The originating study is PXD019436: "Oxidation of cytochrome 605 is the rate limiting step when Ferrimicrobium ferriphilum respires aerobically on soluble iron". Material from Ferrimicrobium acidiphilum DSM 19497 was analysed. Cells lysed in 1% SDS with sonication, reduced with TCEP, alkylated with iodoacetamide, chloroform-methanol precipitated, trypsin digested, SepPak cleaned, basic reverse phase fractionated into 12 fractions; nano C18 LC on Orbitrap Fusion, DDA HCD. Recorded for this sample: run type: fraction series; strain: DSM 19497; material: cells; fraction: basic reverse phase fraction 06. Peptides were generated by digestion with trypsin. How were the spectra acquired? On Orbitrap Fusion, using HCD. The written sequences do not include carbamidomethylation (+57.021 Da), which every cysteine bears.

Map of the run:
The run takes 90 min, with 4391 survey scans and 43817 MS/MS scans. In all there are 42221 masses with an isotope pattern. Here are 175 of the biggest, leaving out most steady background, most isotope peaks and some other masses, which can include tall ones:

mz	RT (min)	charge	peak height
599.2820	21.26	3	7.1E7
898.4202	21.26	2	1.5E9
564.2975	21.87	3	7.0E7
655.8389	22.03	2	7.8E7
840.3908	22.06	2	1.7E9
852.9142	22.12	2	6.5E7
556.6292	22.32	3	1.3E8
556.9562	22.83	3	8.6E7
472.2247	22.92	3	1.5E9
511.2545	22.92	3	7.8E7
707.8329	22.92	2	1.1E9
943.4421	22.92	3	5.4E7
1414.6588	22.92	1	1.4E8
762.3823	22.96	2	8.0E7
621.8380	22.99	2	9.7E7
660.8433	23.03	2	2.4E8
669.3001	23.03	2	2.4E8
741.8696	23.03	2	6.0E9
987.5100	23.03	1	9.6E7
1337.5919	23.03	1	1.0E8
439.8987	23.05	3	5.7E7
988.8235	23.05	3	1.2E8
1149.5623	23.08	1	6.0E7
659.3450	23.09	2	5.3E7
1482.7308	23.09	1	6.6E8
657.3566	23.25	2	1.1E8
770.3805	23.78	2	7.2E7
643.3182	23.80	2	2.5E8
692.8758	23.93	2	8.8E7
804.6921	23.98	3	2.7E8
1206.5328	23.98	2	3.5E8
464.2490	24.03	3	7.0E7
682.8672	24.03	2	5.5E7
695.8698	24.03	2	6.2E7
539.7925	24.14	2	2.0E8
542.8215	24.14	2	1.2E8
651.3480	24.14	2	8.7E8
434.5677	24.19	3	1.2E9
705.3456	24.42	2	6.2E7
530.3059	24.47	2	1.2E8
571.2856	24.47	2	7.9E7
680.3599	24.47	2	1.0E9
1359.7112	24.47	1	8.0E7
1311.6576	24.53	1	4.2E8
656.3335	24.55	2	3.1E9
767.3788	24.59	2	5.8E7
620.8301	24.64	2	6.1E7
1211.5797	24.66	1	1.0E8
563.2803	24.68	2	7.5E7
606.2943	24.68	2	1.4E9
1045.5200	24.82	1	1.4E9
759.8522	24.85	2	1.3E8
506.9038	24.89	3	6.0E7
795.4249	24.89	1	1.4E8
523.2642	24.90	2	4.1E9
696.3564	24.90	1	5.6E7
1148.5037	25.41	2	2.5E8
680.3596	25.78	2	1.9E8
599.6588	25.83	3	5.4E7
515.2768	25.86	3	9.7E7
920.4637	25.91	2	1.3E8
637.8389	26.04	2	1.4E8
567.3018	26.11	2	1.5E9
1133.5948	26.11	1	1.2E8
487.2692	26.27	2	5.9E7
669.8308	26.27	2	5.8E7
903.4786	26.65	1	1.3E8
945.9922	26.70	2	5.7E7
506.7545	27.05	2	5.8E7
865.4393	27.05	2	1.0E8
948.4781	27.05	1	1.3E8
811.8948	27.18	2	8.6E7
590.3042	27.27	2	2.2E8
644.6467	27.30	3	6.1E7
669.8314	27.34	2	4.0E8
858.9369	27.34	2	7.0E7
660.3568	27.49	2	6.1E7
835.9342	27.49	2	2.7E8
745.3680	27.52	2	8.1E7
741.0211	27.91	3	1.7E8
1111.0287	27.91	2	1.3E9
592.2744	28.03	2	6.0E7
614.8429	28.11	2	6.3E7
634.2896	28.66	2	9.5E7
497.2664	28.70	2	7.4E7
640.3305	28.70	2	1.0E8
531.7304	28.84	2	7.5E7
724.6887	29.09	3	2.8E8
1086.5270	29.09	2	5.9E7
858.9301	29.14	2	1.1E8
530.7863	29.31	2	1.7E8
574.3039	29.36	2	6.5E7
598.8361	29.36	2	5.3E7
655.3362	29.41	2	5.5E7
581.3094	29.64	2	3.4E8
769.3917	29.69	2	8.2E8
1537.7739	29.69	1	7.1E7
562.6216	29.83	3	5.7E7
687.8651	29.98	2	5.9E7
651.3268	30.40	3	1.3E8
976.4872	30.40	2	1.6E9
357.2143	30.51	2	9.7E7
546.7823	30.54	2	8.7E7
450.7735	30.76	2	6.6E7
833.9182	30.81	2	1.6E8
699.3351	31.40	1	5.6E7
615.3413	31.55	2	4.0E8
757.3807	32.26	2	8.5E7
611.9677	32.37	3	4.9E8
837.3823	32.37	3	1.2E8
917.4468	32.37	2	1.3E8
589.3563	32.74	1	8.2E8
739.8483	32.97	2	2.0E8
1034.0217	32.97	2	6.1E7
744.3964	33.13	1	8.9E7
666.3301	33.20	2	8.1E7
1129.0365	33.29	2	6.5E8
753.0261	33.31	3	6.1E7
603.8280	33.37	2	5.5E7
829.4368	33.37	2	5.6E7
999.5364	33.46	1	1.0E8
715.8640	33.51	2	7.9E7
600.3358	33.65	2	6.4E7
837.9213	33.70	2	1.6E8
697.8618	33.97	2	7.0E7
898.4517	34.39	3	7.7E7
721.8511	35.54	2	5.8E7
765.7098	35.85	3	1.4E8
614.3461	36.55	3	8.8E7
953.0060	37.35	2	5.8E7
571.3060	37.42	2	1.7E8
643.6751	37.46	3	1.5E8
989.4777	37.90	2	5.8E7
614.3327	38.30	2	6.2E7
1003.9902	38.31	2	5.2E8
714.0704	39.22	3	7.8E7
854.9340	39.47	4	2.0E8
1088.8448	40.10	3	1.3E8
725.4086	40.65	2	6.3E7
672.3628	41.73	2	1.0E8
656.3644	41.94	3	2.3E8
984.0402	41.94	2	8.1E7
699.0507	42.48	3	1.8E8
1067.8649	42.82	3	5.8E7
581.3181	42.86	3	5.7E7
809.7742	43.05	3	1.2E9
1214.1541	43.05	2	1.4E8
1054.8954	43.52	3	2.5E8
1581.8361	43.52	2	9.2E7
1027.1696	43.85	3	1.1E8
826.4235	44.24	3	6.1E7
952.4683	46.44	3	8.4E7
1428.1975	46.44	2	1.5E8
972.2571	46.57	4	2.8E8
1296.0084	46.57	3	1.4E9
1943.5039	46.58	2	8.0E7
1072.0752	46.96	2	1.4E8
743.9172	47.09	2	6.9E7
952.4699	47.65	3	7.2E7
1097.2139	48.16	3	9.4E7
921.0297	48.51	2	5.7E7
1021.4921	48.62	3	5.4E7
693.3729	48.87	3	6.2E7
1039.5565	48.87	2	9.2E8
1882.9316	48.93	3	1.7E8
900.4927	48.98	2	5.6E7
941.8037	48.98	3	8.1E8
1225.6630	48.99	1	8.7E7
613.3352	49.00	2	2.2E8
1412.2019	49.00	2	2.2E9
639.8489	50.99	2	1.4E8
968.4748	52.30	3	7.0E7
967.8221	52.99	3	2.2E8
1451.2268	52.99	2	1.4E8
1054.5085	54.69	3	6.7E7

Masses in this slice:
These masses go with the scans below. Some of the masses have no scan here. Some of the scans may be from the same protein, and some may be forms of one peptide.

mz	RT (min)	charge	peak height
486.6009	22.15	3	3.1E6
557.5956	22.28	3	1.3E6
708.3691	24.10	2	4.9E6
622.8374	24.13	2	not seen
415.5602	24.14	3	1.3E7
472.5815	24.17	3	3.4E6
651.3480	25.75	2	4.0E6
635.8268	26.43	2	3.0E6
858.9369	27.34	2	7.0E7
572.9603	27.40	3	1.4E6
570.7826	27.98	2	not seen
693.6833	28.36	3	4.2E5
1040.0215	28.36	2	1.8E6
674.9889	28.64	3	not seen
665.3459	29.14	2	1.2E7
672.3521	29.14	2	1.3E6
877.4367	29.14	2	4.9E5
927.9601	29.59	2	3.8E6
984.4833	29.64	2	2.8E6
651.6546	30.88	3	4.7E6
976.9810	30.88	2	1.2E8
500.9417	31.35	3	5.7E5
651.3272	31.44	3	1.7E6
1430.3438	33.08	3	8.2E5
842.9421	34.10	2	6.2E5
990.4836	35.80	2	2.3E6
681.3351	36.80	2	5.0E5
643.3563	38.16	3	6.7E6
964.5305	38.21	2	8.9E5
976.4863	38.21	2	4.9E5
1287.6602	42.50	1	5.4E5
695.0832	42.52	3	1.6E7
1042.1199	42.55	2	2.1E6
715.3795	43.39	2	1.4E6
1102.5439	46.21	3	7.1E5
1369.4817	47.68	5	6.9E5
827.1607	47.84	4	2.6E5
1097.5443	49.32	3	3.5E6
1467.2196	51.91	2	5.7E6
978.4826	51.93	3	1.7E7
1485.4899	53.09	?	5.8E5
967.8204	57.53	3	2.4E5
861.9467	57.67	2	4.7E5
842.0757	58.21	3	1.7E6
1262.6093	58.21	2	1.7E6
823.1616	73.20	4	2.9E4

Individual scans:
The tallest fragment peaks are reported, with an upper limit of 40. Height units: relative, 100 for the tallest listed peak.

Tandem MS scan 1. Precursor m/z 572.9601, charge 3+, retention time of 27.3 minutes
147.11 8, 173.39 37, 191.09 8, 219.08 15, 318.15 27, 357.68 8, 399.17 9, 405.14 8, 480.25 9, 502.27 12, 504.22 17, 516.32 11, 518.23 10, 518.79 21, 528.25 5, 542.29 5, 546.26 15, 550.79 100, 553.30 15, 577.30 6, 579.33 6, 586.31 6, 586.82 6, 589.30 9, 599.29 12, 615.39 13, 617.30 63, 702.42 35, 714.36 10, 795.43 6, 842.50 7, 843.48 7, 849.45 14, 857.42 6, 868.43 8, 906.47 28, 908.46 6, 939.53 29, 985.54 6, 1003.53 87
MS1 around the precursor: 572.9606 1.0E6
Putative IDs:
  M(ox)AVLDAPPGM(ox)SVQQIK (confidence 99%)
Source protein: Phage tail sheath protein (FEAC_28460, A0A0D8FR14)
Interpreted peaks: 147.11 -> y1, 191.09 -> a2, 219.08 -> b2, 318.15 -> b3, 399.17 -> int PPGM(ox), 502.27 -> y9^2, 516.32 -> y4, 518.79 -> y10-64^2, 528.25 -> b5-18, 546.26 -> b5, 550.79 -> y10^2, 553.30 -> b6-64, 586.31 -> y11^2, 589.30 -> a6, 599.29 -> b6-18, 615.39 -> y5, 617.30 -> b6, 702.42 -> y6, 714.36 -> b7, 849.45 -> y7, 868.43 -> b9, 906.47 -> y8, 939.53 -> y9-64, 1003.53 -> y9

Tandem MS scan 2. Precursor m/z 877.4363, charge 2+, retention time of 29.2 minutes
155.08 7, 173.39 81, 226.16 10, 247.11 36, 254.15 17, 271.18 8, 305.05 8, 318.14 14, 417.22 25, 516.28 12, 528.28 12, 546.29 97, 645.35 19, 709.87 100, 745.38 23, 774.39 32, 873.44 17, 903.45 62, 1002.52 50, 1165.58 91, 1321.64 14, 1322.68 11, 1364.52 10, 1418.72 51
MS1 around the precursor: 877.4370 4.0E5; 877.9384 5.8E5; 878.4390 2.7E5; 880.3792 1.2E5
Putative IDs:
  YTAPGVYVEEVPSSQK (confidence 99%)
Source protein: Phage tail sheath protein (FEAC_28460, A0A0D8FR14)
Interpreted peaks: 155.08 -> int PG, 247.11 -> b2-18, 254.15 -> int PGV, 318.14 -> b3-18, 417.22 -> int PGVY, 516.28 -> int PGVYV, 528.28 -> y5-18, 546.29 -> y5, 645.35 -> y6, 709.87 -> y13^2, 745.38 -> y14^2, 774.39 -> y7, 903.45 -> y8, 1002.52 -> y9, 1165.58 -> y10, 1321.64 -> y12, 1418.72 -> y13

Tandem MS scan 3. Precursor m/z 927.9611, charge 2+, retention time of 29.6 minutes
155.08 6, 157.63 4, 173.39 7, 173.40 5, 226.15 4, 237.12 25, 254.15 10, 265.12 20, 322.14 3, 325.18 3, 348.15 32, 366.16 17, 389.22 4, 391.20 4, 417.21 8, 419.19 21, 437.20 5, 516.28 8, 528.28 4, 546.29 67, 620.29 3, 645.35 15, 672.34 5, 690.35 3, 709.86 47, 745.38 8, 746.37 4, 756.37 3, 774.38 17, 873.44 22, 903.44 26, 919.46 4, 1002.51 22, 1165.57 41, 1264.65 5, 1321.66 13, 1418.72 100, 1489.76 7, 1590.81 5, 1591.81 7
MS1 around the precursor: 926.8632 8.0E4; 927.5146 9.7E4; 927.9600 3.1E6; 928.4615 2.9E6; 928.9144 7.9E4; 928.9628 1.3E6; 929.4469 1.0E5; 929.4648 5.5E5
Relative to scan 2, this peptide measures about 101.05 Da heavier. Recurring here: that scan's y6, y8, y9, y10, y12, y13, y13^2 and y14^2.
Putative IDs:
  TYTAPGVYVEEVPSSQK (confidence 99%)
Source protein: Phage tail sheath protein (FEAC_28460, A0A0D8FR14)
Interpreted peaks: 155.08 -> int PG, 237.12 -> a2, 254.15 -> int PGV, 265.12 -> b2, 325.18 -> int APGV, 348.15 -> b3-18, 366.16 -> b3, 417.21 -> int PGVY, 419.19 -> b4-18, 437.20 -> b4, 516.28 -> int PGVYV, 528.28 -> y5-18, 546.29 -> y5, 645.35 -> y6, 672.34 -> b7-18, 690.35 -> b7, 709.86 -> y13^2, 745.38 -> y14^2, 903.44 -> y8, 1002.51 -> y9, 1165.57 -> y10, 1264.65 -> y11, 1321.66 -> y12, 1418.72 -> y13, 1489.76 -> y14, 1590.81 -> y15, 1591.81 -> y15+i

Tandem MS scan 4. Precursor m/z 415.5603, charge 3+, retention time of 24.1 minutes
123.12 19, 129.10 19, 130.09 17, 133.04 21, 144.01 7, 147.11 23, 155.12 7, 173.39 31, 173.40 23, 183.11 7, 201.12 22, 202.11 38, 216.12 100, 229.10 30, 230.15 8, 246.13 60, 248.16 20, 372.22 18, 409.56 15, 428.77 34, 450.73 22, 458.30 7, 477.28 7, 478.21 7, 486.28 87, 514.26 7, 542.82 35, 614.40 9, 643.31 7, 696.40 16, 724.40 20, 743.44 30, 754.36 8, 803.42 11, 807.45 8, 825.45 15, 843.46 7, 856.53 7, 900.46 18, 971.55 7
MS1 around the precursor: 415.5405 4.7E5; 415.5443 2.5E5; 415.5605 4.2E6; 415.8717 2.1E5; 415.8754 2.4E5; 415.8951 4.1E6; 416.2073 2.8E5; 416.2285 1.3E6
Putative IDs:
  CLDIERPITK (confidence 99%)
Source protein: Phage tail sheath protein (FEAC_28460, A0A0D8FR14)
Interpreted peaks: 129.10 -> y1-18, 130.09 -> y1-17, 133.04 -> a1, 147.11 -> y1, 230.15 -> y2-18, 246.13 -> a2, 248.16 -> y2, 372.22 -> y6^2, 409.56 -> p-18^3, 428.77 -> y7^2, 458.30 -> y4, 486.28 -> y8^2, 514.26 -> int DIER, 542.82 -> y9^2, 614.40 -> y5, 743.44 -> y6, 856.53 -> y7, 971.55 -> y8

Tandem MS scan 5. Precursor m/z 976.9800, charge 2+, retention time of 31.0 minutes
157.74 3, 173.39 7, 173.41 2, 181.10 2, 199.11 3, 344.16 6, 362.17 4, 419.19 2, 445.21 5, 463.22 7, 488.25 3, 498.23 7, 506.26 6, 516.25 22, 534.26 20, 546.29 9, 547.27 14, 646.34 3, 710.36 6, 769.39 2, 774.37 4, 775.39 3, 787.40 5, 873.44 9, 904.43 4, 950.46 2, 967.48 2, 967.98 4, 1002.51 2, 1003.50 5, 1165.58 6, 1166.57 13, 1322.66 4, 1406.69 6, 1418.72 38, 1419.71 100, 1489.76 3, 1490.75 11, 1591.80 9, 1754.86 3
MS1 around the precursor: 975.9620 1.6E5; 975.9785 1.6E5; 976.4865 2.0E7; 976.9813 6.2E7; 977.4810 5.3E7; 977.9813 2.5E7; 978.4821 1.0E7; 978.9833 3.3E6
Putative IDs:
  PTYTAPGVYVEEVPSSQ(deam)K (confidence 90%)
Source protein: Phage tail sheath protein (FEAC_28460, A0A0D8FR14)
Interpreted peaks: 181.10 -> b2-18, 199.11 -> b2, 344.16 -> b3-18, 362.17 -> b3, 445.21 -> b4-18, 463.22 -> b4, 506.26 -> a5, 516.25 -> b5-18, 534.26 -> b5, 547.27 -> y5, 646.34 -> y6, 710.36 -> y13^2, 769.39 -> b8-18, 775.39 -> y7, 787.40 -> b8, 904.43 -> y8, 950.46 -> b9, 967.98 -> p-18^2, 1003.50 -> y9, 1166.57 -> y10, 1322.66 -> y12, 1406.69 -> b13, 1419.71 -> y13, 1490.75 -> y14, 1591.80 -> y15, 1754.86 -> y16

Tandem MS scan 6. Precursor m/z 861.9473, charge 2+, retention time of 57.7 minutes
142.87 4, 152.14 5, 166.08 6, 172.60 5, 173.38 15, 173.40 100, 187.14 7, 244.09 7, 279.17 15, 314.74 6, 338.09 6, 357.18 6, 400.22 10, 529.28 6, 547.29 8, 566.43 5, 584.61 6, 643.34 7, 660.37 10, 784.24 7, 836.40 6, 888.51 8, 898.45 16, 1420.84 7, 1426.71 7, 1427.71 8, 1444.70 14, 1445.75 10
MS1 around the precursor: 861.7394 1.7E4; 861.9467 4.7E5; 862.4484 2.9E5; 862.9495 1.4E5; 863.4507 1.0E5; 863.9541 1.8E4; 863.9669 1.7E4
Putative IDs:
  TLNAFLGGLWQDGALF (confidence 90%)
Source protein: Phage tail sheath protein (FEAC_28460, A0A0D8FR14)
Interpreted peaks: 166.08 -> y1, 187.14 -> a2, 244.09 -> int DGA, 279.17 -> y2, 400.22 -> b4, 529.28 -> b5-18, 547.29 -> b5, 643.34 -> b6-17, 660.37 -> b6, 836.40 -> y7, 1426.71 -> b14-18, 1427.71 -> b14-17

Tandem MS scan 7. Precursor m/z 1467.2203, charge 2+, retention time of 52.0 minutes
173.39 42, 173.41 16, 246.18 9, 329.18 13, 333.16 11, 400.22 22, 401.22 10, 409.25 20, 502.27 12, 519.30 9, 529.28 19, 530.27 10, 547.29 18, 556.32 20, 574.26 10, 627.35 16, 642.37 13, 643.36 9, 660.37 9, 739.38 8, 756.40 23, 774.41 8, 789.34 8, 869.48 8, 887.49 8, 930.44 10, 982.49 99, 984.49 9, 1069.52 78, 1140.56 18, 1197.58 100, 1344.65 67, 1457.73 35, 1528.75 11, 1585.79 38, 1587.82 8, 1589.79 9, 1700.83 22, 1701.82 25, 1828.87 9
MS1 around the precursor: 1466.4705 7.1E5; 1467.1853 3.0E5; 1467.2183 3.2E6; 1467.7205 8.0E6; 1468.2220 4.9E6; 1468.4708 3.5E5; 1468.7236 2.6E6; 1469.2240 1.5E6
Against scan 6, this peptide measures about 1210.55 Da heavier. Recurring here: that scan's b4, b5 and b6.
Putative IDs:
  TLNAFLGGLW(diox)QDGALFGASPEEAFYVK (confidence 90%)
Source protein: Phage tail sheath protein (FEAC_28460, A0A0D8FR14)
Interpreted peaks: 246.18 -> y2, 329.18 -> b3, 333.16 -> int NAF, 400.22 -> b4, 409.25 -> y3, 519.30 -> a5, 529.28 -> b5-18, 530.27 -> b5-17, 547.29 -> b5, 556.32 -> y4, 574.26 -> int PEEAF, 627.35 -> y5, 642.37 -> b6-18, 660.37 -> b6, 756.40 -> y6, 774.41 -> b8, 887.49 -> b9, 982.49 -> y8, 1069.52 -> y9, 1140.56 -> y10, 1197.58 -> y11, 1344.65 -> y12, 1457.73 -> y13, 1528.75 -> y14, 1585.79 -> y15, 1589.79 -> b15, 1700.83 -> y16, 1701.82 -> y16+i, 1828.87 -> y17

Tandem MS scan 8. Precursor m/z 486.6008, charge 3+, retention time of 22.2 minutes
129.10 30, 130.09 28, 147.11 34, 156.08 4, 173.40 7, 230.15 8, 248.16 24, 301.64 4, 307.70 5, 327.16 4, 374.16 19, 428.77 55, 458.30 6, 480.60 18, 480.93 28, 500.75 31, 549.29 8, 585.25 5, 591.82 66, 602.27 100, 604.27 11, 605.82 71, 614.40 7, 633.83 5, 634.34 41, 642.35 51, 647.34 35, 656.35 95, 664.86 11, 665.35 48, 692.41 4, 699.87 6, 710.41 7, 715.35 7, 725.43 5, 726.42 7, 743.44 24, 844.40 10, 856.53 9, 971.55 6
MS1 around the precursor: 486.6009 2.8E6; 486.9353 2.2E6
Against scan 4, this peptide measures about 213.12 Da heavier. The peaks in common include that scan's y1, y2, y4, y5, y6, y7, y7^2 and y8.
Putative IDs:
  RGCLDIERPITK (confidence 99%)
Source protein: Phage tail sheath protein (FEAC_28460, A0A0D8FR14)
Interpreted peaks: 129.10 -> y1-18, 130.09 -> y1-17, 147.11 -> y1, 230.15 -> y2-18, 248.16 -> y2, 301.64 -> b5^2, 307.70 -> y5^2, 374.16 -> b3, 428.77 -> y7^2, 458.30 -> y4, 480.60 -> p-18^3, 480.93 -> p-17^3, 500.75 -> b8^2, 549.29 -> b9^2, 585.25 -> b5-17, 602.27 -> b5, 605.82 -> b10^2, 614.40 -> y5, 642.35 -> y11-18^2, 647.34 -> b11-18^2, 656.35 -> b11^2, 715.35 -> b6, 725.43 -> y6-18, 726.42 -> y6-17, 743.44 -> y6, 844.40 -> b7, 856.53 -> y7, 971.55 -> y8

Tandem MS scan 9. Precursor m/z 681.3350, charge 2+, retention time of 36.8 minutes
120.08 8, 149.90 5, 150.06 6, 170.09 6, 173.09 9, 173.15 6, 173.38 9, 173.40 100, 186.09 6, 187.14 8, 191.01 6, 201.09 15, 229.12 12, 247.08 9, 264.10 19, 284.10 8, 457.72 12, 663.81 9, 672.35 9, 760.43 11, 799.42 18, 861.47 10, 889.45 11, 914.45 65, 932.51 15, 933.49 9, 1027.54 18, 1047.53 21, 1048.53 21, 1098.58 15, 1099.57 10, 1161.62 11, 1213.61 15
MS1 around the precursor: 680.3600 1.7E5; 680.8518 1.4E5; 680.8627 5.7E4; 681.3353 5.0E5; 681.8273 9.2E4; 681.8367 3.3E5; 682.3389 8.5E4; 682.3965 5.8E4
Putative IDs:
  LDLKDDVDLANM (confidence 99%)
Source protein: Phage tail sheath protein (FEAC_28460, A0A0D8FR14)
Interpreted peaks: 150.06 -> y1, 229.12 -> b2, 247.08 -> y2-17, 264.10 -> y2, 457.72 -> b8^2, 799.42 -> b7, 914.45 -> b8, 1027.54 -> b9, 1098.58 -> b10

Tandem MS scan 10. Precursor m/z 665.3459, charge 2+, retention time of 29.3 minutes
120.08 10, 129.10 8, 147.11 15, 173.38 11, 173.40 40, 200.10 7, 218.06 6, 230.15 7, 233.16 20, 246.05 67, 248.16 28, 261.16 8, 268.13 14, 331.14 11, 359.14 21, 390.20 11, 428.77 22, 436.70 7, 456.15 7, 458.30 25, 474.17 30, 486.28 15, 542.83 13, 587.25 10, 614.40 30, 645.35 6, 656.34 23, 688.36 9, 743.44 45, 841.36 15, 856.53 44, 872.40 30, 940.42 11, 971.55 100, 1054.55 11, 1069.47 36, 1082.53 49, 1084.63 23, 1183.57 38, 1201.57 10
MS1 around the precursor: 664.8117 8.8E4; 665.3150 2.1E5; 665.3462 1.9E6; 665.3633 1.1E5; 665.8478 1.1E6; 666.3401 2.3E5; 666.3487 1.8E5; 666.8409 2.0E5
Against scan 4, the neutral mass is about 85.02 Da heavier. Recurring here: that scan's y4, y5, y6, y7, y7^2, y8, y8^2 and y9^2.
Putative IDs:
  (fo)-GCLDIERPITK (confidence 85%)
Source protein: Phage tail sheath protein (FEAC_28460, A0A0D8FR14)
Interpreted peaks: 129.10 -> y1-18, 147.11 -> y1, 218.06 -> a2, 230.15 -> y2-18, 246.05 -> b2, 248.16 -> y2, 331.14 -> a3, 359.14 -> b3, 428.77 -> y7^2, 436.70 -> b7^2, 456.15 -> b4-18, 458.30 -> y4, 474.17 -> b4, 486.28 -> y8^2, 542.83 -> y9^2, 587.25 -> b5, 614.40 -> y5, 656.34 -> p-18^2, 743.44 -> y6, 856.53 -> y7, 872.40 -> b7, 971.55 -> y8, 1082.53 -> b9, 1084.63 -> y9, 1183.57 -> b10

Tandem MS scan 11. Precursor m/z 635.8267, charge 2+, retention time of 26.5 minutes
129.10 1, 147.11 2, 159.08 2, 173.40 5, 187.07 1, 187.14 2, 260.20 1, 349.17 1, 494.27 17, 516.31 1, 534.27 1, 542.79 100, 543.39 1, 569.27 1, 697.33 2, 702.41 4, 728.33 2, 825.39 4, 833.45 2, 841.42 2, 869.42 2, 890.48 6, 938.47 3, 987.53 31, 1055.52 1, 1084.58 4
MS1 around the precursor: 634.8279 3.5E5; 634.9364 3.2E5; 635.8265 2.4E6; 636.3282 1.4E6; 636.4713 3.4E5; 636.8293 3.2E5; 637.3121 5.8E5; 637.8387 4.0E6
Compared with scan 1, the neutral mass is about 446.22 Da lighter. Shared peaks include that scan's y1, y4 and y6.
Putative IDs:
  DAPPGMSVQQIK (confidence 99%)
Source protein: Phage tail sheath protein (FEAC_28460, A0A0D8FR14)
Interpreted peaks: 129.10 -> y1-18, 147.11 -> y1, 159.08 -> a2, 187.07 -> b2, 260.20 -> y2, 494.27 -> y9^2, 516.31 -> y4, 542.79 -> y10^2, 702.41 -> y6, 833.45 -> y7, 890.48 -> y8, 987.53 -> y9, 1084.58 -> y10

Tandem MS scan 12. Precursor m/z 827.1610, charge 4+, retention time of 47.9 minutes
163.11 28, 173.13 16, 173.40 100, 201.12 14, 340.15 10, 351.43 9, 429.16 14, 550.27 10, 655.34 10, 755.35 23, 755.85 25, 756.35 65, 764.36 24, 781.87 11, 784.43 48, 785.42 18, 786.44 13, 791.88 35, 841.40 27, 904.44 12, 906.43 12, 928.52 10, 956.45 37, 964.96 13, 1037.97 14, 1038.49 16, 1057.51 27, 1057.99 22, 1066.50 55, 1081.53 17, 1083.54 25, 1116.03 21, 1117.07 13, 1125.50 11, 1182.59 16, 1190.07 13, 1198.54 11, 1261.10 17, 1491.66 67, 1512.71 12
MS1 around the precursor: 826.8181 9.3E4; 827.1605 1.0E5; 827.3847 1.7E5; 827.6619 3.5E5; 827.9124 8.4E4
Putative IDs: unidentified

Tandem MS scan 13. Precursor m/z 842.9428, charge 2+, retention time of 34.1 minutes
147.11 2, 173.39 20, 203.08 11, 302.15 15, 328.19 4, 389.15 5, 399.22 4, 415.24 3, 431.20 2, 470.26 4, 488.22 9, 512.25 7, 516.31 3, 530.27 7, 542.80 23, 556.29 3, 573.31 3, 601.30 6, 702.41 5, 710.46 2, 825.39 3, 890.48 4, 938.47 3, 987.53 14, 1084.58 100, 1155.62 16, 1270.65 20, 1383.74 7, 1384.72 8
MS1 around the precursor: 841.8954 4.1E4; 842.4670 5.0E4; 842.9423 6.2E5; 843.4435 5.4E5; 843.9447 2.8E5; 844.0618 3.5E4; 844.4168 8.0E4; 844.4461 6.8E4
Relative to scan 1, the neutral mass is about 31.99 Da lighter. Shared peaks include that scan's y1, y4 and y6.
Putative IDs:
  MAVLDAPPGMSVQQIK (confidence 99%)
Source protein: Phage tail sheath protein (FEAC_28460, A0A0D8FR14)
Interpreted peaks: 147.11 -> y1, 203.08 -> b2, 302.15 -> b3, 328.19 -> int VLD, 399.22 -> int AVLD, 415.24 -> b4, 512.25 -> b5-18, 516.31 -> y4, 530.27 -> b5, 542.80 -> y10^2, 573.31 -> a6, 601.30 -> b6, 702.41 -> y6, 890.48 -> y8, 987.53 -> y9, 1084.58 -> y10, 1155.62 -> y11, 1270.65 -> y12, 1383.74 -> y13

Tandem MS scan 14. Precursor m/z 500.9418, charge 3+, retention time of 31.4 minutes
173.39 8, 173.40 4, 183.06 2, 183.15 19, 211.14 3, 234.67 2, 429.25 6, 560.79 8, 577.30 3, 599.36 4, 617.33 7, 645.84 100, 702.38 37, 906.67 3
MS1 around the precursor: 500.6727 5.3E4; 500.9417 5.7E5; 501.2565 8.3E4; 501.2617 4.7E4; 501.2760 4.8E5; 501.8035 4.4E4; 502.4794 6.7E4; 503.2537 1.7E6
Putative IDs:
  PIGINCIRPFGTR (confidence 90%)
Source protein: Phage tail sheath protein (FEAC_28460, A0A0D8FR14)
Interpreted peaks: 183.15 -> a2, 211.14 -> b2, 560.79 -> y9^2, 577.30 -> y5, 617.33 -> y10^2, 645.84 -> y11^2, 702.38 -> y12^2

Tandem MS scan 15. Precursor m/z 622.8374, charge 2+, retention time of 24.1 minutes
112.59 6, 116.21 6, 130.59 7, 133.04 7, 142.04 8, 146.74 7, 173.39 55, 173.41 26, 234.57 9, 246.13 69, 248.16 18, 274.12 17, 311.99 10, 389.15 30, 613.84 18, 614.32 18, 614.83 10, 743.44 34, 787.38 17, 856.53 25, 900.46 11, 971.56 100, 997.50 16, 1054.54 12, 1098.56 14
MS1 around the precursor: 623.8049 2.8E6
The same neutral mass as scan 4, at another charge and at about the same time. The peaks in common include that scan's y2, y6, y7 and y8.
Putative IDs:
  CLDIERPITK (confidence 99%)
Source protein: Phage tail sheath protein (FEAC_28460, A0A0D8FR14)
Interpreted peaks: 133.04 -> a1, 246.13 -> a2, 248.16 -> y2, 274.12 -> b2, 389.15 -> b3, 613.84 -> p-18^2, 614.32 -> p-17^2, 743.44 -> y6, 787.38 -> b6, 856.53 -> y7, 971.56 -> y8, 997.50 -> b8, 1098.56 -> b9

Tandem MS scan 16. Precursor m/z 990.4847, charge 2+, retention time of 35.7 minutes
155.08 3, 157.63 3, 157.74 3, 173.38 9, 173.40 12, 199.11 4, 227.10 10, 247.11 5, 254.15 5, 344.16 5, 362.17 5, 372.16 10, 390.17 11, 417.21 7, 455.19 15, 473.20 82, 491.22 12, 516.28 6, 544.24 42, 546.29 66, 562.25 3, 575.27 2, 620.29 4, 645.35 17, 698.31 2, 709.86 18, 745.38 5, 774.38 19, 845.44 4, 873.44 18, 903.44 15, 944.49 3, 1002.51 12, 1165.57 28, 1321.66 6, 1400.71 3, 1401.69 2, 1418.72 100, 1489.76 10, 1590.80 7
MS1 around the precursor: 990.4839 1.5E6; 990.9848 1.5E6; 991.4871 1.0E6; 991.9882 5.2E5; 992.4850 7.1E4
Against scan 3, the neutral mass is about 125.05 Da heavier. The peaks in common include scan 3's y9, y10, y12, y13, y13^2, y14, y14^2 and y15. Moved by the same mass: that scan's b2 to 390.17 (b3 here), b3 to 491.22 (b4 here), b4 to 562.25 (b5 here).
Putative IDs:
  (fo)-PTYTAPGVYVEEVPSSQK (confidence 75%)
Source protein: Phage tail sheath protein (FEAC_28460, A0A0D8FR14), if the peptide is right
Interpreted peaks: 155.08 -> int PG, 199.11 -> a2, 227.10 -> b2, 254.15 -> int PGV, 362.17 -> a3, 372.16 -> b3-18, 390.17 -> b3, 417.21 -> int PGVY, 473.20 -> b4-18, 491.22 -> b4, 544.24 -> b5-18, 546.29 -> y5, 562.25 -> b5, 698.31 -> b7-18, 709.86 -> y13^2, 745.38 -> y14^2, 903.44 -> y8, 1002.51 -> y9, 1165.57 -> y10, 1321.66 -> y12, 1400.71 -> y13-18, 1401.69 -> y13-17, 1418.72 -> y13, 1489.76 -> y14, 1590.80 -> y15

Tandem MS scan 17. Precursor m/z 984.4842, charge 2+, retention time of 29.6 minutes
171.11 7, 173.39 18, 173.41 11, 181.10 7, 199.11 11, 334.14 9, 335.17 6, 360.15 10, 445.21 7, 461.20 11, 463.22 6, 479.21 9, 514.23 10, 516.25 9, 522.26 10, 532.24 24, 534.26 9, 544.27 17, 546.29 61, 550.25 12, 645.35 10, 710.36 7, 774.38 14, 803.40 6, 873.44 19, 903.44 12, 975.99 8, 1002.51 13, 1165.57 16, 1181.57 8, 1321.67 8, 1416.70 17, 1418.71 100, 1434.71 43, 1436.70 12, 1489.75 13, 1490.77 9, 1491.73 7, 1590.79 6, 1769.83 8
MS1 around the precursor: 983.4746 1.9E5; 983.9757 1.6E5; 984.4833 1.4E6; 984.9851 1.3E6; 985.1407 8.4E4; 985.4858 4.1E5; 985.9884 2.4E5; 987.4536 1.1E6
Putative IDs: no reliable match

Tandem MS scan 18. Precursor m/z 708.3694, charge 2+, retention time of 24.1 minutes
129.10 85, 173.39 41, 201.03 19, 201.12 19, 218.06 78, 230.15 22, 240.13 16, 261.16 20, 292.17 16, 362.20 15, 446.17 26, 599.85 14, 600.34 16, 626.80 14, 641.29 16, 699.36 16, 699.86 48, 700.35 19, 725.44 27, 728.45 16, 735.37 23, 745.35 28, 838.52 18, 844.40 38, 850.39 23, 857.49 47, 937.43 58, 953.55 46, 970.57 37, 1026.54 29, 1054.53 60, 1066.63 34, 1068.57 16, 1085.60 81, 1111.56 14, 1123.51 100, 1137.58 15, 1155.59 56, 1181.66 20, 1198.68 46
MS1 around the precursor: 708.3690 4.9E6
Putative IDs:
  GCLDIERPITKN (confidence 99%)
Source protein: Phage tail sheath protein (FEAC_28460, A0A0D8FR14)
Interpreted peaks: 218.06 -> b2, 230.15 -> int TK, 261.16 -> y2, 362.20 -> y3, 446.17 -> b4, 599.85 -> y10^2, 699.36 -> p-18^2, 699.86 -> p-17^2, 728.45 -> y6, 844.40 -> b7, 857.49 -> y7, 953.55 -> y8-17, 970.57 -> y8, 1026.54 -> a9, 1054.53 -> b9, 1068.57 -> y9-17, 1085.60 -> y9, 1137.58 -> b10-18, 1155.59 -> b10, 1181.66 -> y10-17, 1198.68 -> y10

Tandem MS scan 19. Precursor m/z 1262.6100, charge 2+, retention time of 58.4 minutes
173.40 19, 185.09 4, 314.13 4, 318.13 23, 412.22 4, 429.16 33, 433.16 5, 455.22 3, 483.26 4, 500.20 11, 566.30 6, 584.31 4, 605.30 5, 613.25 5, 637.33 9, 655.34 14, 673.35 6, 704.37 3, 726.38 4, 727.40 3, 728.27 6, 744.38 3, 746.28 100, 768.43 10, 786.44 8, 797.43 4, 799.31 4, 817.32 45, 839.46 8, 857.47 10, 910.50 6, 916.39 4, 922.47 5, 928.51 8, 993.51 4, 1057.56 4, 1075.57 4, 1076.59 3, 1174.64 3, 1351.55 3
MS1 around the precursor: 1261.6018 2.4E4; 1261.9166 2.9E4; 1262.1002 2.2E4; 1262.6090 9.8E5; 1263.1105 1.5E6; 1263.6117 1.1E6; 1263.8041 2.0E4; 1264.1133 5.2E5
Putative IDs:
  SLSAAATAIAAFVGFTEVAPTDDPSD (confidence 90%)
Source protein: Phage tail sheath protein (FEAC_28460, A0A0D8FR14)
Interpreted peaks: 185.09 -> int PS, 314.13 -> int PTD, 318.13 -> y3, 412.22 -> b5-18, 429.16 -> int PTDD, 433.16 -> y4, 483.26 -> b6-18, 584.31 -> b7-18, 613.25 -> int PTDDPS, 655.34 -> b8-18, 673.35 -> b8, 728.27 -> y7-18, 746.28 -> y7, 768.43 -> b9-18, 786.44 -> b9, 799.31 -> y8-18, 817.32 -> y8, 839.46 -> b10-18, 857.47 -> b10, 910.50 -> b11-18, 916.39 -> y9, 928.51 -> b11, 1057.56 -> b12-18, 1075.57 -> b12, 1174.64 -> b13

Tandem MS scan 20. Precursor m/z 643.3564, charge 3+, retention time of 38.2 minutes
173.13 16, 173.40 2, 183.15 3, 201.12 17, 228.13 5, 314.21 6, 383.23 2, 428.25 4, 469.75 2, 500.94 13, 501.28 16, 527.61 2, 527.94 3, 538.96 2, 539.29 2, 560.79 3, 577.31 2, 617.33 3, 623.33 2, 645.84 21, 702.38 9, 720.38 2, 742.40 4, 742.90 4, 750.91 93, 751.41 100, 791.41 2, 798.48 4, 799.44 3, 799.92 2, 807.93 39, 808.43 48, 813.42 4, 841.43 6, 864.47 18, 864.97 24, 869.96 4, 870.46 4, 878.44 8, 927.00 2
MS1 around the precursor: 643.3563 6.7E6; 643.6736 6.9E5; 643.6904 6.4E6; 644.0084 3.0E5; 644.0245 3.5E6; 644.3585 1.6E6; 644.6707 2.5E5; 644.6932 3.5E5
Compared with scan 14, this peptide measures about 427.24 Da heavier. The peaks in common include that scan's y5, y9^2, y10^2, y11^2 and y12^2.
Putative IDs:
  SLLNPIGINCIRPFGTR (confidence 99%)
Source protein: Phage tail sheath protein (FEAC_28460, A0A0D8FR14)
Interpreted peaks: 173.13 -> a2, 201.12 -> b2, 228.13 -> int LN, 314.21 -> b3, 428.25 -> b4, 538.96 -> y14^3, 539.29 -> y14^3+i, 560.79 -> y9^2, 577.31 -> y5, 617.33 -> y10^2, 645.84 -> y11^2, 702.38 -> y12^2, 742.40 -> y13-17^2, 742.90 -> y13-17^2+i, 750.91 -> y13^2, 751.41 -> y13^2+i, 807.93 -> y14^2, 808.43 -> y14^2+i, 864.47 -> y15^2, 864.97 -> y15^2+i

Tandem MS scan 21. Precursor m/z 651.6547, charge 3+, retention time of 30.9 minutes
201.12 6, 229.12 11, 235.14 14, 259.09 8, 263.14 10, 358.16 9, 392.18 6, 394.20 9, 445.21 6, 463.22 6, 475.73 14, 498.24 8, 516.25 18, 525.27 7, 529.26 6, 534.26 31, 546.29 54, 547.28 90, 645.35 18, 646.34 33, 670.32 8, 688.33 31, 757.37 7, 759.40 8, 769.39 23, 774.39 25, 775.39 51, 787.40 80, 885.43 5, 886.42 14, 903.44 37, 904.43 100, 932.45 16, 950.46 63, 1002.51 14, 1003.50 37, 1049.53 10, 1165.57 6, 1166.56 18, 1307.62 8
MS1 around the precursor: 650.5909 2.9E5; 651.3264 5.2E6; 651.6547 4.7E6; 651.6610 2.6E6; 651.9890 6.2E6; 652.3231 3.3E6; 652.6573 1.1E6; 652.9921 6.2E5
The same neutral mass as scan 5, at another charge and at about the same time. Shared peaks include that scan's b8, b9, y5, y6, y7, y8, y9 and y10.
Putative IDs:
  PTYTAPGVYVEEVPSSQ(deam)K (confidence 95%)
Source protein: Phage tail sheath protein (FEAC_28460, A0A0D8FR14)
Interpreted peaks: 201.12 -> int VE-28, 229.12 -> int VE, 235.14 -> int VY-28, 259.09 -> int EE, 263.14 -> int VY, 358.16 -> int VEE, 392.18 -> int YVE, 445.21 -> b4-18, 463.22 -> b4, 516.25 -> b5-18, 529.26 -> y5-18, 534.26 -> b5, 547.28 -> y5, 646.34 -> y6, 670.32 -> b7-18, 688.33 -> b7, 757.37 -> y7-18, 759.40 -> a8, 769.39 -> b8-18, 775.39 -> y7, 787.40 -> b8, 886.42 -> y8-18, 904.43 -> y8, 932.45 -> b9-18, 950.46 -> b9, 1003.50 -> y9, 1049.53 -> b10, 1166.56 -> y10, 1307.62 -> b12

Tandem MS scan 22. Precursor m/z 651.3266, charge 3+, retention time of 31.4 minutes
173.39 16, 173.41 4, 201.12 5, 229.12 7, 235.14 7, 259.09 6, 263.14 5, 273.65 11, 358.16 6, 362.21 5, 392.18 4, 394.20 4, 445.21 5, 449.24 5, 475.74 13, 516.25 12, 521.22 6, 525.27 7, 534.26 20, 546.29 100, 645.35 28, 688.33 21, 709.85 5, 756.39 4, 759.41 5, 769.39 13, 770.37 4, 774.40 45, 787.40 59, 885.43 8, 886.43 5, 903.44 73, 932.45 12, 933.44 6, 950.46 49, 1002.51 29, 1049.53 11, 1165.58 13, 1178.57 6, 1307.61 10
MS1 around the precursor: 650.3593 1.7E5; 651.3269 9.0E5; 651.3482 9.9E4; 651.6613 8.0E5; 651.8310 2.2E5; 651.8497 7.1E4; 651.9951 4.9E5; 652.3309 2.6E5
Compared with scan 21, the neutral mass is about 0.98 Da lighter. Recurring here: that scan's b5, b7, b8, b9, b10 and b12. Moved by the same mass: scan 21's y5 to 546.29, y6 to 645.35, y7 to 774.40, y8 to 903.44, y9 to 1002.51.
Putative IDs:
  PTYTAPGVYVEEVPSSQK (confidence 99%)
Source protein: Phage tail sheath protein (FEAC_28460, A0A0D8FR14)
Interpreted peaks: 201.12 -> int VE-28, 229.12 -> int VE, 235.14 -> int VY-28, 259.09 -> int EE, 263.14 -> int VY, 273.65 -> y5^2, 358.16 -> int VEE, 362.21 -> y3, 392.18 -> int YVE, 445.21 -> b4-18, 449.24 -> y4, 516.25 -> b5-18, 521.22 -> int YVEE, 534.26 -> b5, 546.29 -> y5, 645.35 -> y6, 688.33 -> b7, 756.39 -> y7-18, 759.41 -> a8, 769.39 -> b8-18, 774.40 -> y7, 787.40 -> b8, 885.43 -> y8-18, 903.44 -> y8, 932.45 -> b9-18, 950.46 -> b9, 1002.51 -> y9, 1049.53 -> b10, 1165.58 -> y10, 1178.57 -> b11, 1307.61 -> b12

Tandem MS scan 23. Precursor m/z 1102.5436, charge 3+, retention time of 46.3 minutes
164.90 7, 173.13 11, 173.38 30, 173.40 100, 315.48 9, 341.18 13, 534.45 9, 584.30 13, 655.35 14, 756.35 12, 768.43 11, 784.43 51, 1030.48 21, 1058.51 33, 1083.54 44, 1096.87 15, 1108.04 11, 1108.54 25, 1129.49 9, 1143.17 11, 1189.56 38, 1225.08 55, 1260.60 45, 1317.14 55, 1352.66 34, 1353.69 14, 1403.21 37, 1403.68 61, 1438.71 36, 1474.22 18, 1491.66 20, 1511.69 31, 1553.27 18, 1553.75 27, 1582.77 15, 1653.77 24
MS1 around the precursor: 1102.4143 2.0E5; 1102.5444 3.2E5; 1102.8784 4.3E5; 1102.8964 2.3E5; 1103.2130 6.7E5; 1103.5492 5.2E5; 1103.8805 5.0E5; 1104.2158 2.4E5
Putative IDs: no confident match

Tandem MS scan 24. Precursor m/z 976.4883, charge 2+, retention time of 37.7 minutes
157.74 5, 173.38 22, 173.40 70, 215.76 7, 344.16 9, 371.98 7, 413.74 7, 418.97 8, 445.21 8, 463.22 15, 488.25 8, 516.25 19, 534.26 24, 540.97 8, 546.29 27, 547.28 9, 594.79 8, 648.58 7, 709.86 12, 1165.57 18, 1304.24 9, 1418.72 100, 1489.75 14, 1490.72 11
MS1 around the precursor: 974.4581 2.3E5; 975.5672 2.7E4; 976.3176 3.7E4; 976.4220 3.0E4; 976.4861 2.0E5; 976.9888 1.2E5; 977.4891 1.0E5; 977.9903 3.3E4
Same neutral mass as scan 22, at another charge, but 6 min later. Recurring here: that scan's b5, y5 and y10.
Putative IDs:
  PTYTAPGVYVEEVPSSQK (confidence 60%)
Source protein: Phage tail sheath protein (FEAC_28460, A0A0D8FR14), if the peptide is right
Interpreted peaks: 344.16 -> b3-18, 445.21 -> b4-18, 463.22 -> b4, 516.25 -> b5-18, 534.26 -> b5, 546.29 -> y5, 709.86 -> y13^2, 1165.57 -> y10, 1418.72 -> y13, 1489.75 -> y14

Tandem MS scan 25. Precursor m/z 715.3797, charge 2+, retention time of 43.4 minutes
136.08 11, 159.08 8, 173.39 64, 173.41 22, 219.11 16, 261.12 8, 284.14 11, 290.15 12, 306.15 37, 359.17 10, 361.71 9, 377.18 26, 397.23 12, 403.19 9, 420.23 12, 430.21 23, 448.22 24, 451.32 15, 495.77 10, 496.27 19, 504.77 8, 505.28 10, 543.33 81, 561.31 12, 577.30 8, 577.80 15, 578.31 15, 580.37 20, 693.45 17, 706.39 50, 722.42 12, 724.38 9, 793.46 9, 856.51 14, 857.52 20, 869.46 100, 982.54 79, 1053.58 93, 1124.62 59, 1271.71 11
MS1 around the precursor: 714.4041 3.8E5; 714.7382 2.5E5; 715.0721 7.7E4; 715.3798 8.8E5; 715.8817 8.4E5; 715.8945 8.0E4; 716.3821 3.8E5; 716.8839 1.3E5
Putative IDs:
  SAFAALYYPWIK (confidence 99%)
Source protein: Phage tail sheath protein (FEAC_28460, A0A0D8FR14)
Interpreted peaks: 136.08 -> imm. Y, 159.08 -> b2, 219.11 -> int AF, 261.12 -> int YP, 284.14 -> int PW, 290.15 -> int AFA, 306.15 -> b3, 359.17 -> b4-18, 377.18 -> b4, 420.23 -> a5, 430.21 -> b5-18, 448.22 -> b5, 543.33 -> y4, 561.31 -> b6, 706.39 -> y5, 869.46 -> y6, 982.54 -> y7, 1053.58 -> y8, 1124.62 -> y9

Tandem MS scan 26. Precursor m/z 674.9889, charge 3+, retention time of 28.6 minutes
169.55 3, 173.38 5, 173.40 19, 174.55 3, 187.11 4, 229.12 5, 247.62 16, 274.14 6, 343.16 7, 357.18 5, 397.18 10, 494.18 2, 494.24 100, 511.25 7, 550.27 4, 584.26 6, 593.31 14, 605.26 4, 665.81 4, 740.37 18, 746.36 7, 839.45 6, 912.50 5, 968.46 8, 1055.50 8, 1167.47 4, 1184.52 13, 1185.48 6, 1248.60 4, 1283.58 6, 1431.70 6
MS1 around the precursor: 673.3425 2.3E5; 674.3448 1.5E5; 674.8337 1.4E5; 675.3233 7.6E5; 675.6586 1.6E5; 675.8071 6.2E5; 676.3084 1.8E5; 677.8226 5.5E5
Putative IDs:
  VENPAGTNGQSEVFVPPSGH (confidence 90%)
Source protein: Phage tail sheath protein (FEAC_28460, A0A0D8FR14)
Interpreted peaks: 229.12 -> b2, 247.62 -> y5^2, 343.16 -> b3, 397.18 -> y4, 494.24 -> y5, 511.25 -> b5, 550.27 -> b6-18, 593.31 -> y6, 740.37 -> y7, 839.45 -> y8, 968.46 -> b10, 1167.47 -> b12-17, 1184.52 -> b12, 1283.58 -> b13

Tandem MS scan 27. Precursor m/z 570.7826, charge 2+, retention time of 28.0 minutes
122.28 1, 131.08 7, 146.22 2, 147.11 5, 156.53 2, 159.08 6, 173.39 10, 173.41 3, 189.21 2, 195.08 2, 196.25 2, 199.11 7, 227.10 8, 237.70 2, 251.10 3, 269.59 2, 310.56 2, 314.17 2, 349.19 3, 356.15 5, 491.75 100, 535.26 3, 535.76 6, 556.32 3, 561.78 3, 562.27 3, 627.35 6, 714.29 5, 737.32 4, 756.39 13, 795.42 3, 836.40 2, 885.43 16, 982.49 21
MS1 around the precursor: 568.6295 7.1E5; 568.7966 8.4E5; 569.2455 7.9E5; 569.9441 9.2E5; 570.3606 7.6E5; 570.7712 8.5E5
Against scan 7, the neutral mass is about 1792.88 Da lighter. Recurring here: that scan's y4, y5, y6 and y8.
Putative IDs:
  ASPEEAFYVK (confidence 99%)
Source protein: Phage tail sheath protein (FEAC_28460, A0A0D8FR14)
Interpreted peaks: 131.08 -> a2, 147.11 -> y1, 159.08 -> b2, 199.11 -> int PE-28, 227.10 -> int PE, 356.15 -> int PEE, 491.75 -> y8^2, 535.26 -> y9^2, 556.32 -> y4, 561.78 -> p-18^2, 562.27 -> p-17^2, 627.35 -> y5, 756.39 -> y6, 885.43 -> y7, 982.49 -> y8

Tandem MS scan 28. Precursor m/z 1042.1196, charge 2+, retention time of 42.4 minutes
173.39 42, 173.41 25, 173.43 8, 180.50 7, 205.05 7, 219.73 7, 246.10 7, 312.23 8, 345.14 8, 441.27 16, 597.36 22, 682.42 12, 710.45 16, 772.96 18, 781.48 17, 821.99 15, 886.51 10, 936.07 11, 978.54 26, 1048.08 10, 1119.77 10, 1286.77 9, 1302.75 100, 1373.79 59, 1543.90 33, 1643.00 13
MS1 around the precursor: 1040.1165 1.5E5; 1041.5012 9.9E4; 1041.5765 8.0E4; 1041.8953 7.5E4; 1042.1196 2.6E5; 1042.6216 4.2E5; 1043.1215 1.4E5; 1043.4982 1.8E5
Putative IDs:
  LVVEVGIAPVKPAEFVIFR (confidence 90%)
Source protein: Phage tail sheath protein (FEAC_28460, A0A0D8FR14)
Interpreted peaks: 312.23 -> b3, 441.27 -> b4, 597.36 -> b6, 710.45 -> b7, 781.48 -> b8, 821.99 -> y15^2, 886.51 -> y16^2, 978.54 -> y8, 1302.75 -> y11, 1373.79 -> y12, 1543.90 -> y14

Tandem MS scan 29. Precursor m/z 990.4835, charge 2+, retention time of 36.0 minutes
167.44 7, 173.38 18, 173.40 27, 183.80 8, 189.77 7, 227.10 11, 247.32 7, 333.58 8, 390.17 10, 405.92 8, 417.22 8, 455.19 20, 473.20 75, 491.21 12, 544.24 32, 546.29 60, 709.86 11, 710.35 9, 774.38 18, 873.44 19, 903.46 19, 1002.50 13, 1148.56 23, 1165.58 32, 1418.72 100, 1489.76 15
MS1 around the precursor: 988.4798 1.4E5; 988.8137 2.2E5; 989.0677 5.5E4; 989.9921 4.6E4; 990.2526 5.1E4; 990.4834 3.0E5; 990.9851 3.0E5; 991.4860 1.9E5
Putative IDs:
  (fo)-PTYTAPGVYVEEVPSSQK (confidence 35%)
Source protein: Phage tail sheath protein (FEAC_28460, A0A0D8FR14), if the peptide is right
Interpreted peaks: 227.10 -> b2, 390.17 -> b3, 417.22 -> int PGVY, 473.20 -> b4-18, 491.21 -> b4, 544.24 -> b5-18, 546.29 -> y5, 709.86 -> y13^2, 1148.56 -> y10-17, 1165.58 -> y10, 1418.72 -> y13, 1489.76 -> y14

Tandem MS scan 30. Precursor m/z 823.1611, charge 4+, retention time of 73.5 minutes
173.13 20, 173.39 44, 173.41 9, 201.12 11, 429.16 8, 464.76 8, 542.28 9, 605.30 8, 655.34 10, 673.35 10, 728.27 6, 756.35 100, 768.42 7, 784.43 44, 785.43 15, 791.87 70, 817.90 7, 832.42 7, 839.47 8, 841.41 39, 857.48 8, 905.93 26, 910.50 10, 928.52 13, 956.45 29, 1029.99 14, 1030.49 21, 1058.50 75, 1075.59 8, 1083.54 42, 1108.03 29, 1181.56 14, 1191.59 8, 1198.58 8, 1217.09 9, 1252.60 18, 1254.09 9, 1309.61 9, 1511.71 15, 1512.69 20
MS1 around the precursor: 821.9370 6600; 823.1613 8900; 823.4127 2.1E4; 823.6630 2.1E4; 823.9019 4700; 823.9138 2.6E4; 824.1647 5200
Compared with scan 19, this peptide measures about 765.41 Da heavier. Recurring here: that scan's b8, b10, b11 and b12. Moved by the same mass: that scan's y3 to 1083.54 (y10 here), y4 to 1198.58 (y11 here), y7 to 1511.71 (y14 here).
Putative IDs:
  SLSAAATAIAAFVGFTEVAPTDDPSDPEGTKPR (confidence 99%)
Source protein: Phage tail sheath protein (FEAC_28460, A0A0D8FR14)
Interpreted peaks: 173.13 -> a2, 201.12 -> b2, 429.16 -> int PTDD, 542.28 -> y10^2, 655.34 -> b8-18, 673.35 -> b8, 756.35 -> y14^2, 784.43 -> y7, 791.87 -> y15^2, 839.47 -> b10-18, 841.41 -> y16^2, 857.48 -> b10, 905.93 -> y17^2, 910.50 -> b11-18, 928.52 -> b11, 956.45 -> y18^2, 1029.99 -> y19^2, 1030.49 -> y19^2+i, 1058.50 -> y20^2, 1075.59 -> b12, 1083.54 -> y10, 1108.03 -> y21^2, 1181.56 -> y22^2, 1198.58 -> y11, 1217.09 -> y23^2, 1252.60 -> y24^2, 1511.71 -> y14

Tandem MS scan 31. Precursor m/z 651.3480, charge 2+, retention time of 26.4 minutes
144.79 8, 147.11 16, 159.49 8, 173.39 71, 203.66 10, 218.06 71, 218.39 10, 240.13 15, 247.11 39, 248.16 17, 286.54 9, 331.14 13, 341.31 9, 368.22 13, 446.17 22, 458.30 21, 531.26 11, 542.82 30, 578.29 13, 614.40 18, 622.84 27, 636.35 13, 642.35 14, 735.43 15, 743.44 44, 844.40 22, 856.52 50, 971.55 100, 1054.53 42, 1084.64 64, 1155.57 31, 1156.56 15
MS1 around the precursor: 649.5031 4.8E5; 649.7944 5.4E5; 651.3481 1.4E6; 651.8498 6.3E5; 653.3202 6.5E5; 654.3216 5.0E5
Against scan 10, this peptide measures about 28.00 Da lighter. The peaks in common include scan 10's y2, y4, y5, y6, y7, y8, y9 and y9^2. Moved by the same mass: that scan's b2 to 218.06, b3 to 331.14, b4 to 446.17, b7 to 844.40, b9 to 1054.53.
Putative IDs:
  GCLDIERPITK (confidence 99%)
Source protein: Phage tail sheath protein (FEAC_28460, A0A0D8FR14)
Interpreted peaks: 147.11 -> y1, 218.06 -> b2, 248.16 -> y2, 331.14 -> b3, 446.17 -> b4, 458.30 -> y4, 542.82 -> y9^2, 578.29 -> b10^2, 614.40 -> y5, 622.84 -> y10^2, 743.44 -> y6, 844.40 -> b7, 856.52 -> y7, 971.55 -> y8, 1054.53 -> b9, 1084.64 -> y9, 1155.57 -> b10

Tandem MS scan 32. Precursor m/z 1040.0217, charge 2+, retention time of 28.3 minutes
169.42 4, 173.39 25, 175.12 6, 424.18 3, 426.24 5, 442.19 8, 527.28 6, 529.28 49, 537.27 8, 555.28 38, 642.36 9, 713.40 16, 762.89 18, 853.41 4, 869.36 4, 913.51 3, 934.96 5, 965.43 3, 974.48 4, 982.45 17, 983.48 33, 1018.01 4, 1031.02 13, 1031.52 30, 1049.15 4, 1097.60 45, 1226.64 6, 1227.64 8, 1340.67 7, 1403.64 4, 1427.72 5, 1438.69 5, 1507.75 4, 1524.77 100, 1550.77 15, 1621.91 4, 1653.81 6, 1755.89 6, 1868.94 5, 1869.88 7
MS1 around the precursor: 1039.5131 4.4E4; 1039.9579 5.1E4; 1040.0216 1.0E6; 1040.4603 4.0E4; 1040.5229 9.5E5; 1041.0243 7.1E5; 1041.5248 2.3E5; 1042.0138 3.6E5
Putative IDs:
  IPNTEPSNEPSTVALPAADR (confidence 99%)
Source protein: Phage tail sheath protein (FEAC_28460, A0A0D8FR14)
Interpreted peaks: 175.12 -> y1, 426.24 -> b4, 442.19 -> int PNTE, 527.28 -> a5, 529.28 -> y5, 537.27 -> b5-18, 555.28 -> b5, 642.36 -> y6, 713.40 -> y7, 762.89 -> y15^2, 853.41 -> b8, 913.51 -> y9, 934.96 -> y18^2, 965.43 -> b9-17, 974.48 -> y19-18^2, 982.45 -> b9, 983.48 -> y19^2, 1031.02 -> p-18^2, 1031.52 -> p-17^2, 1097.60 -> y11, 1226.64 -> y12, 1227.64 -> y12+i, 1340.67 -> y13, 1427.72 -> y14, 1507.75 -> y15-17, 1524.77 -> y15, 1550.77 -> b15, 1653.81 -> y16

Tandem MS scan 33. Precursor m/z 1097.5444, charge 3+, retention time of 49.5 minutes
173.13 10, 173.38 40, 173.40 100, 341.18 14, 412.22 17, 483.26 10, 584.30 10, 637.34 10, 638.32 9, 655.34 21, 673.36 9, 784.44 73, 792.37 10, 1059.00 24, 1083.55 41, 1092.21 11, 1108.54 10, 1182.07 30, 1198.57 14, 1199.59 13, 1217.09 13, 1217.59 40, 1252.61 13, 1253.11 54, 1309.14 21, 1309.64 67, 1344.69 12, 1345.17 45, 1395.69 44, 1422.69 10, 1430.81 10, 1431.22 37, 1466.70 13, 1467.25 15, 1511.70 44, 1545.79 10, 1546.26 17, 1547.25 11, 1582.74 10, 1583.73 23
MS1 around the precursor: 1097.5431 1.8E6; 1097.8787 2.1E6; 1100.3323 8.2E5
Putative IDs: no peptide assigned

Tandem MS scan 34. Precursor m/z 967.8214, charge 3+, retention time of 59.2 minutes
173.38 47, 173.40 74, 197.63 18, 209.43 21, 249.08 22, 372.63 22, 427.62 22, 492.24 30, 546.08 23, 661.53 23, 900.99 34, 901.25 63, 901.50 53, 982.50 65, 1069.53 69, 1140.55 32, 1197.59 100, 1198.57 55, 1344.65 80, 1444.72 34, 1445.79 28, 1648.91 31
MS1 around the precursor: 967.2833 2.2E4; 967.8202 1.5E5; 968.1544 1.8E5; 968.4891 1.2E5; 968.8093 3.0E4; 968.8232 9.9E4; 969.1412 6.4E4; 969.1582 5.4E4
Against scan 7, the neutral mass is about 31.98 Da lighter. Recurring here: scan 7's y8, y9, y11 and y12.
Putative IDs:
  TLNAFLGGLWQDGALFGASPEEAFYVK (confidence 60%)
Source protein: Phage tail sheath protein (FEAC_28460, A0A0D8FR14), if the peptide is right
Interpreted peaks: 982.50 -> y8, 1069.53 -> y9, 1197.59 -> y11, 1344.65 -> y12, 1444.72 -> b14

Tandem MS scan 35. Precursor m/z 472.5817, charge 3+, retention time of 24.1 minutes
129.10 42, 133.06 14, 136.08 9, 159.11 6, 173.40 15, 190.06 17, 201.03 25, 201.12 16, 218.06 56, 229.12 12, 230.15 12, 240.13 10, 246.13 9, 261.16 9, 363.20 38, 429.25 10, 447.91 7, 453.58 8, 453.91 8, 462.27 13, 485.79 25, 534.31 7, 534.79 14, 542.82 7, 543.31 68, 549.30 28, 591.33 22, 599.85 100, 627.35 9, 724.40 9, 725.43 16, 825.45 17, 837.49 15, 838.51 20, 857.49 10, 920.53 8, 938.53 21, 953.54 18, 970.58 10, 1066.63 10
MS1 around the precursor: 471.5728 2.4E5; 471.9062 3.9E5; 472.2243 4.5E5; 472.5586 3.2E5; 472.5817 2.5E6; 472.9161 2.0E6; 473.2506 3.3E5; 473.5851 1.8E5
The same neutral mass as scan 18, in a different charge state and at about the same time. Shared peaks include that scan's b2, y2, y7, y8 and y10^2.
Putative IDs:
  GCLDIERPITKN (confidence 99%)
Source protein: Phage tail sheath protein (FEAC_28460, A0A0D8FR14)
Interpreted peaks: 133.06 -> y1, 190.06 -> a2, 201.12 -> int LD-28, 218.06 -> b2, 229.12 -> int LD, 230.15 -> int TK, 261.16 -> y2, 429.25 -> y7^2, 453.58 -> y11^3, 453.91 -> y11^3+i, 485.79 -> y8^2, 534.79 -> y9-17^2, 543.31 -> y9^2, 591.33 -> y10-17^2, 599.85 -> y10^2, 857.49 -> y7, 953.54 -> y8-17, 970.58 -> y8

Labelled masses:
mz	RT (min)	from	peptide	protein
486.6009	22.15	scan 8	RGCLDIERPITK	Phage tail sheath protein (A0A0D8FR14)
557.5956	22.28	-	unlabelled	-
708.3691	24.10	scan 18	GCLDIERPITKN	Phage tail sheath protein (A0A0D8FR14)
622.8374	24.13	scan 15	CLDIERPITK	Phage tail sheath protein (A0A0D8FR14)
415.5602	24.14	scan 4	CLDIERPITK	Phage tail sheath protein (A0A0D8FR14)
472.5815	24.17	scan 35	GCLDIERPITKN	Phage tail sheath protein (A0A0D8FR14)
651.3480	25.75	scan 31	GCLDIERPITK	Phage tail sheath protein (A0A0D8FR14)
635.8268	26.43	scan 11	DAPPGMSVQQIK	Phage tail sheath protein (A0A0D8FR14)
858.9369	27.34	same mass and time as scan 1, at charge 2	M(ox)AVLDAPPGM(ox)SVQQIK	Phage tail sheath protein (A0A0D8FR14)
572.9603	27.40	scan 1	M(ox)AVLDAPPGM(ox)SVQQIK	Phage tail sheath protein (A0A0D8FR14)
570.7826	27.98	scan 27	ASPEEAFYVK	Phage tail sheath protein (A0A0D8FR14)
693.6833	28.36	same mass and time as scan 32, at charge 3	IPNTEPSNEPSTVALPAADR	Phage tail sheath protein (A0A0D8FR14)
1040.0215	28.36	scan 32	IPNTEPSNEPSTVALPAADR	Phage tail sheath protein (A0A0D8FR14)
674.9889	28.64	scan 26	VENPAGTNGQSEVFVPPSGH	Phage tail sheath protein (A0A0D8FR14)
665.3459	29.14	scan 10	(fo)-GCLDIERPITK	Phage tail sheath protein (A0A0D8FR14)
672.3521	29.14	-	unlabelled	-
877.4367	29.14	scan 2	YTAPGVYVEEVPSSQK	Phage tail sheath protein (A0A0D8FR14)
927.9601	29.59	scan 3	TYTAPGVYVEEVPSSQK	Phage tail sheath protein (A0A0D8FR14)
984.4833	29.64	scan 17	unlabelled	-
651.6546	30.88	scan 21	PTYTAPGVYVEEVPSSQ(deam)K	Phage tail sheath protein (A0A0D8FR14)
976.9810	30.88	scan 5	PTYTAPGVYVEEVPSSQ(deam)K	Phage tail sheath protein (A0A0D8FR14)
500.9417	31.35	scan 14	PIGINCIRPFGTR	Phage tail sheath protein (A0A0D8FR14)
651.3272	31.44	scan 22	PTYTAPGVYVEEVPSSQK	Phage tail sheath protein (A0A0D8FR14)
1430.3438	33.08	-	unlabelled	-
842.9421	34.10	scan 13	MAVLDAPPGMSVQQIK	Phage tail sheath protein (A0A0D8FR14)
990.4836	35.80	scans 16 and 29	(fo)-PTYTAPGVYVEEVPSSQK (uncertain)	Phage tail sheath protein (A0A0D8FR14), if the peptide is right
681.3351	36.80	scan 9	LDLKDDVDLANM	Phage tail sheath protein (A0A0D8FR14)
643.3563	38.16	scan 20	SLLNPIGINCIRPFGTR	Phage tail sheath protein (A0A0D8FR14)
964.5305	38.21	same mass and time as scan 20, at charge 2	SLLNPIGINCIRPFGTR	Phage tail sheath protein (A0A0D8FR14)
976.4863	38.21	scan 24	PTYTAPGVYVEEVPSSQK (uncertain)	Phage tail sheath protein (A0A0D8FR14), if the peptide is right
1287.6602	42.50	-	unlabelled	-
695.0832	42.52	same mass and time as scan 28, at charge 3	LVVEVGIAPVKPAEFVIFR	Phage tail sheath protein (A0A0D8FR14)
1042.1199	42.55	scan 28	LVVEVGIAPVKPAEFVIFR	Phage tail sheath protein (A0A0D8FR14)
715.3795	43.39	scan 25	SAFAALYYPWIK	Phage tail sheath protein (A0A0D8FR14)
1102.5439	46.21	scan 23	unlabelled	-
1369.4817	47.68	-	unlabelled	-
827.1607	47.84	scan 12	unlabelled	-
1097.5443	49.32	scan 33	unlabelled	-
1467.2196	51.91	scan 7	TLNAFLGGLW(diox)QDGALFGASPEEAFYVK	Phage tail sheath protein (A0A0D8FR14)
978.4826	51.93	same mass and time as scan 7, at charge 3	TLNAFLGGLW(diox)QDGALFGASPEEAFYVK	Phage tail sheath protein (A0A0D8FR14)
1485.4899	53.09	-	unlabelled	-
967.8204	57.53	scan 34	TLNAFLGGLWQDGALFGASPEEAFYVK (uncertain)	Phage tail sheath protein (A0A0D8FR14), if the peptide is right
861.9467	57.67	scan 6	TLNAFLGGLWQDGALF	Phage tail sheath protein (A0A0D8FR14)
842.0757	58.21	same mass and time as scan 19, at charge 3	SLSAAATAIAAFVGFTEVAPTDDPSD	Phage tail sheath protein (A0A0D8FR14)
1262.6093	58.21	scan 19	SLSAAATAIAAFVGFTEVAPTDDPSD	Phage tail sheath protein (A0A0D8FR14)
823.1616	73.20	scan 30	SLSAAATAIAAFVGFTEVAPTDDPSDPEGTKPR	Phage tail sheath protein (A0A0D8FR14)

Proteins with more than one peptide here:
- Scans 1, 2, 3, 4, 5, 6, 7, 8, 9, 10, 11, 13, 14, 15, 18, 19, 20, 21, 22, 25, 26, 27, 28, 30, 31, 32 and 35: 21 peptides of Phage tail sheath protein (FEAC_28460, A0A0D8FR14). These scans cover residues 2-52, 93-112, 187-198, 285-300, 311-342, 366-378, 381-397, 452-478 and 494-512 of its 521 residues. Scans 16, 24, 29 and 34 may belong here too.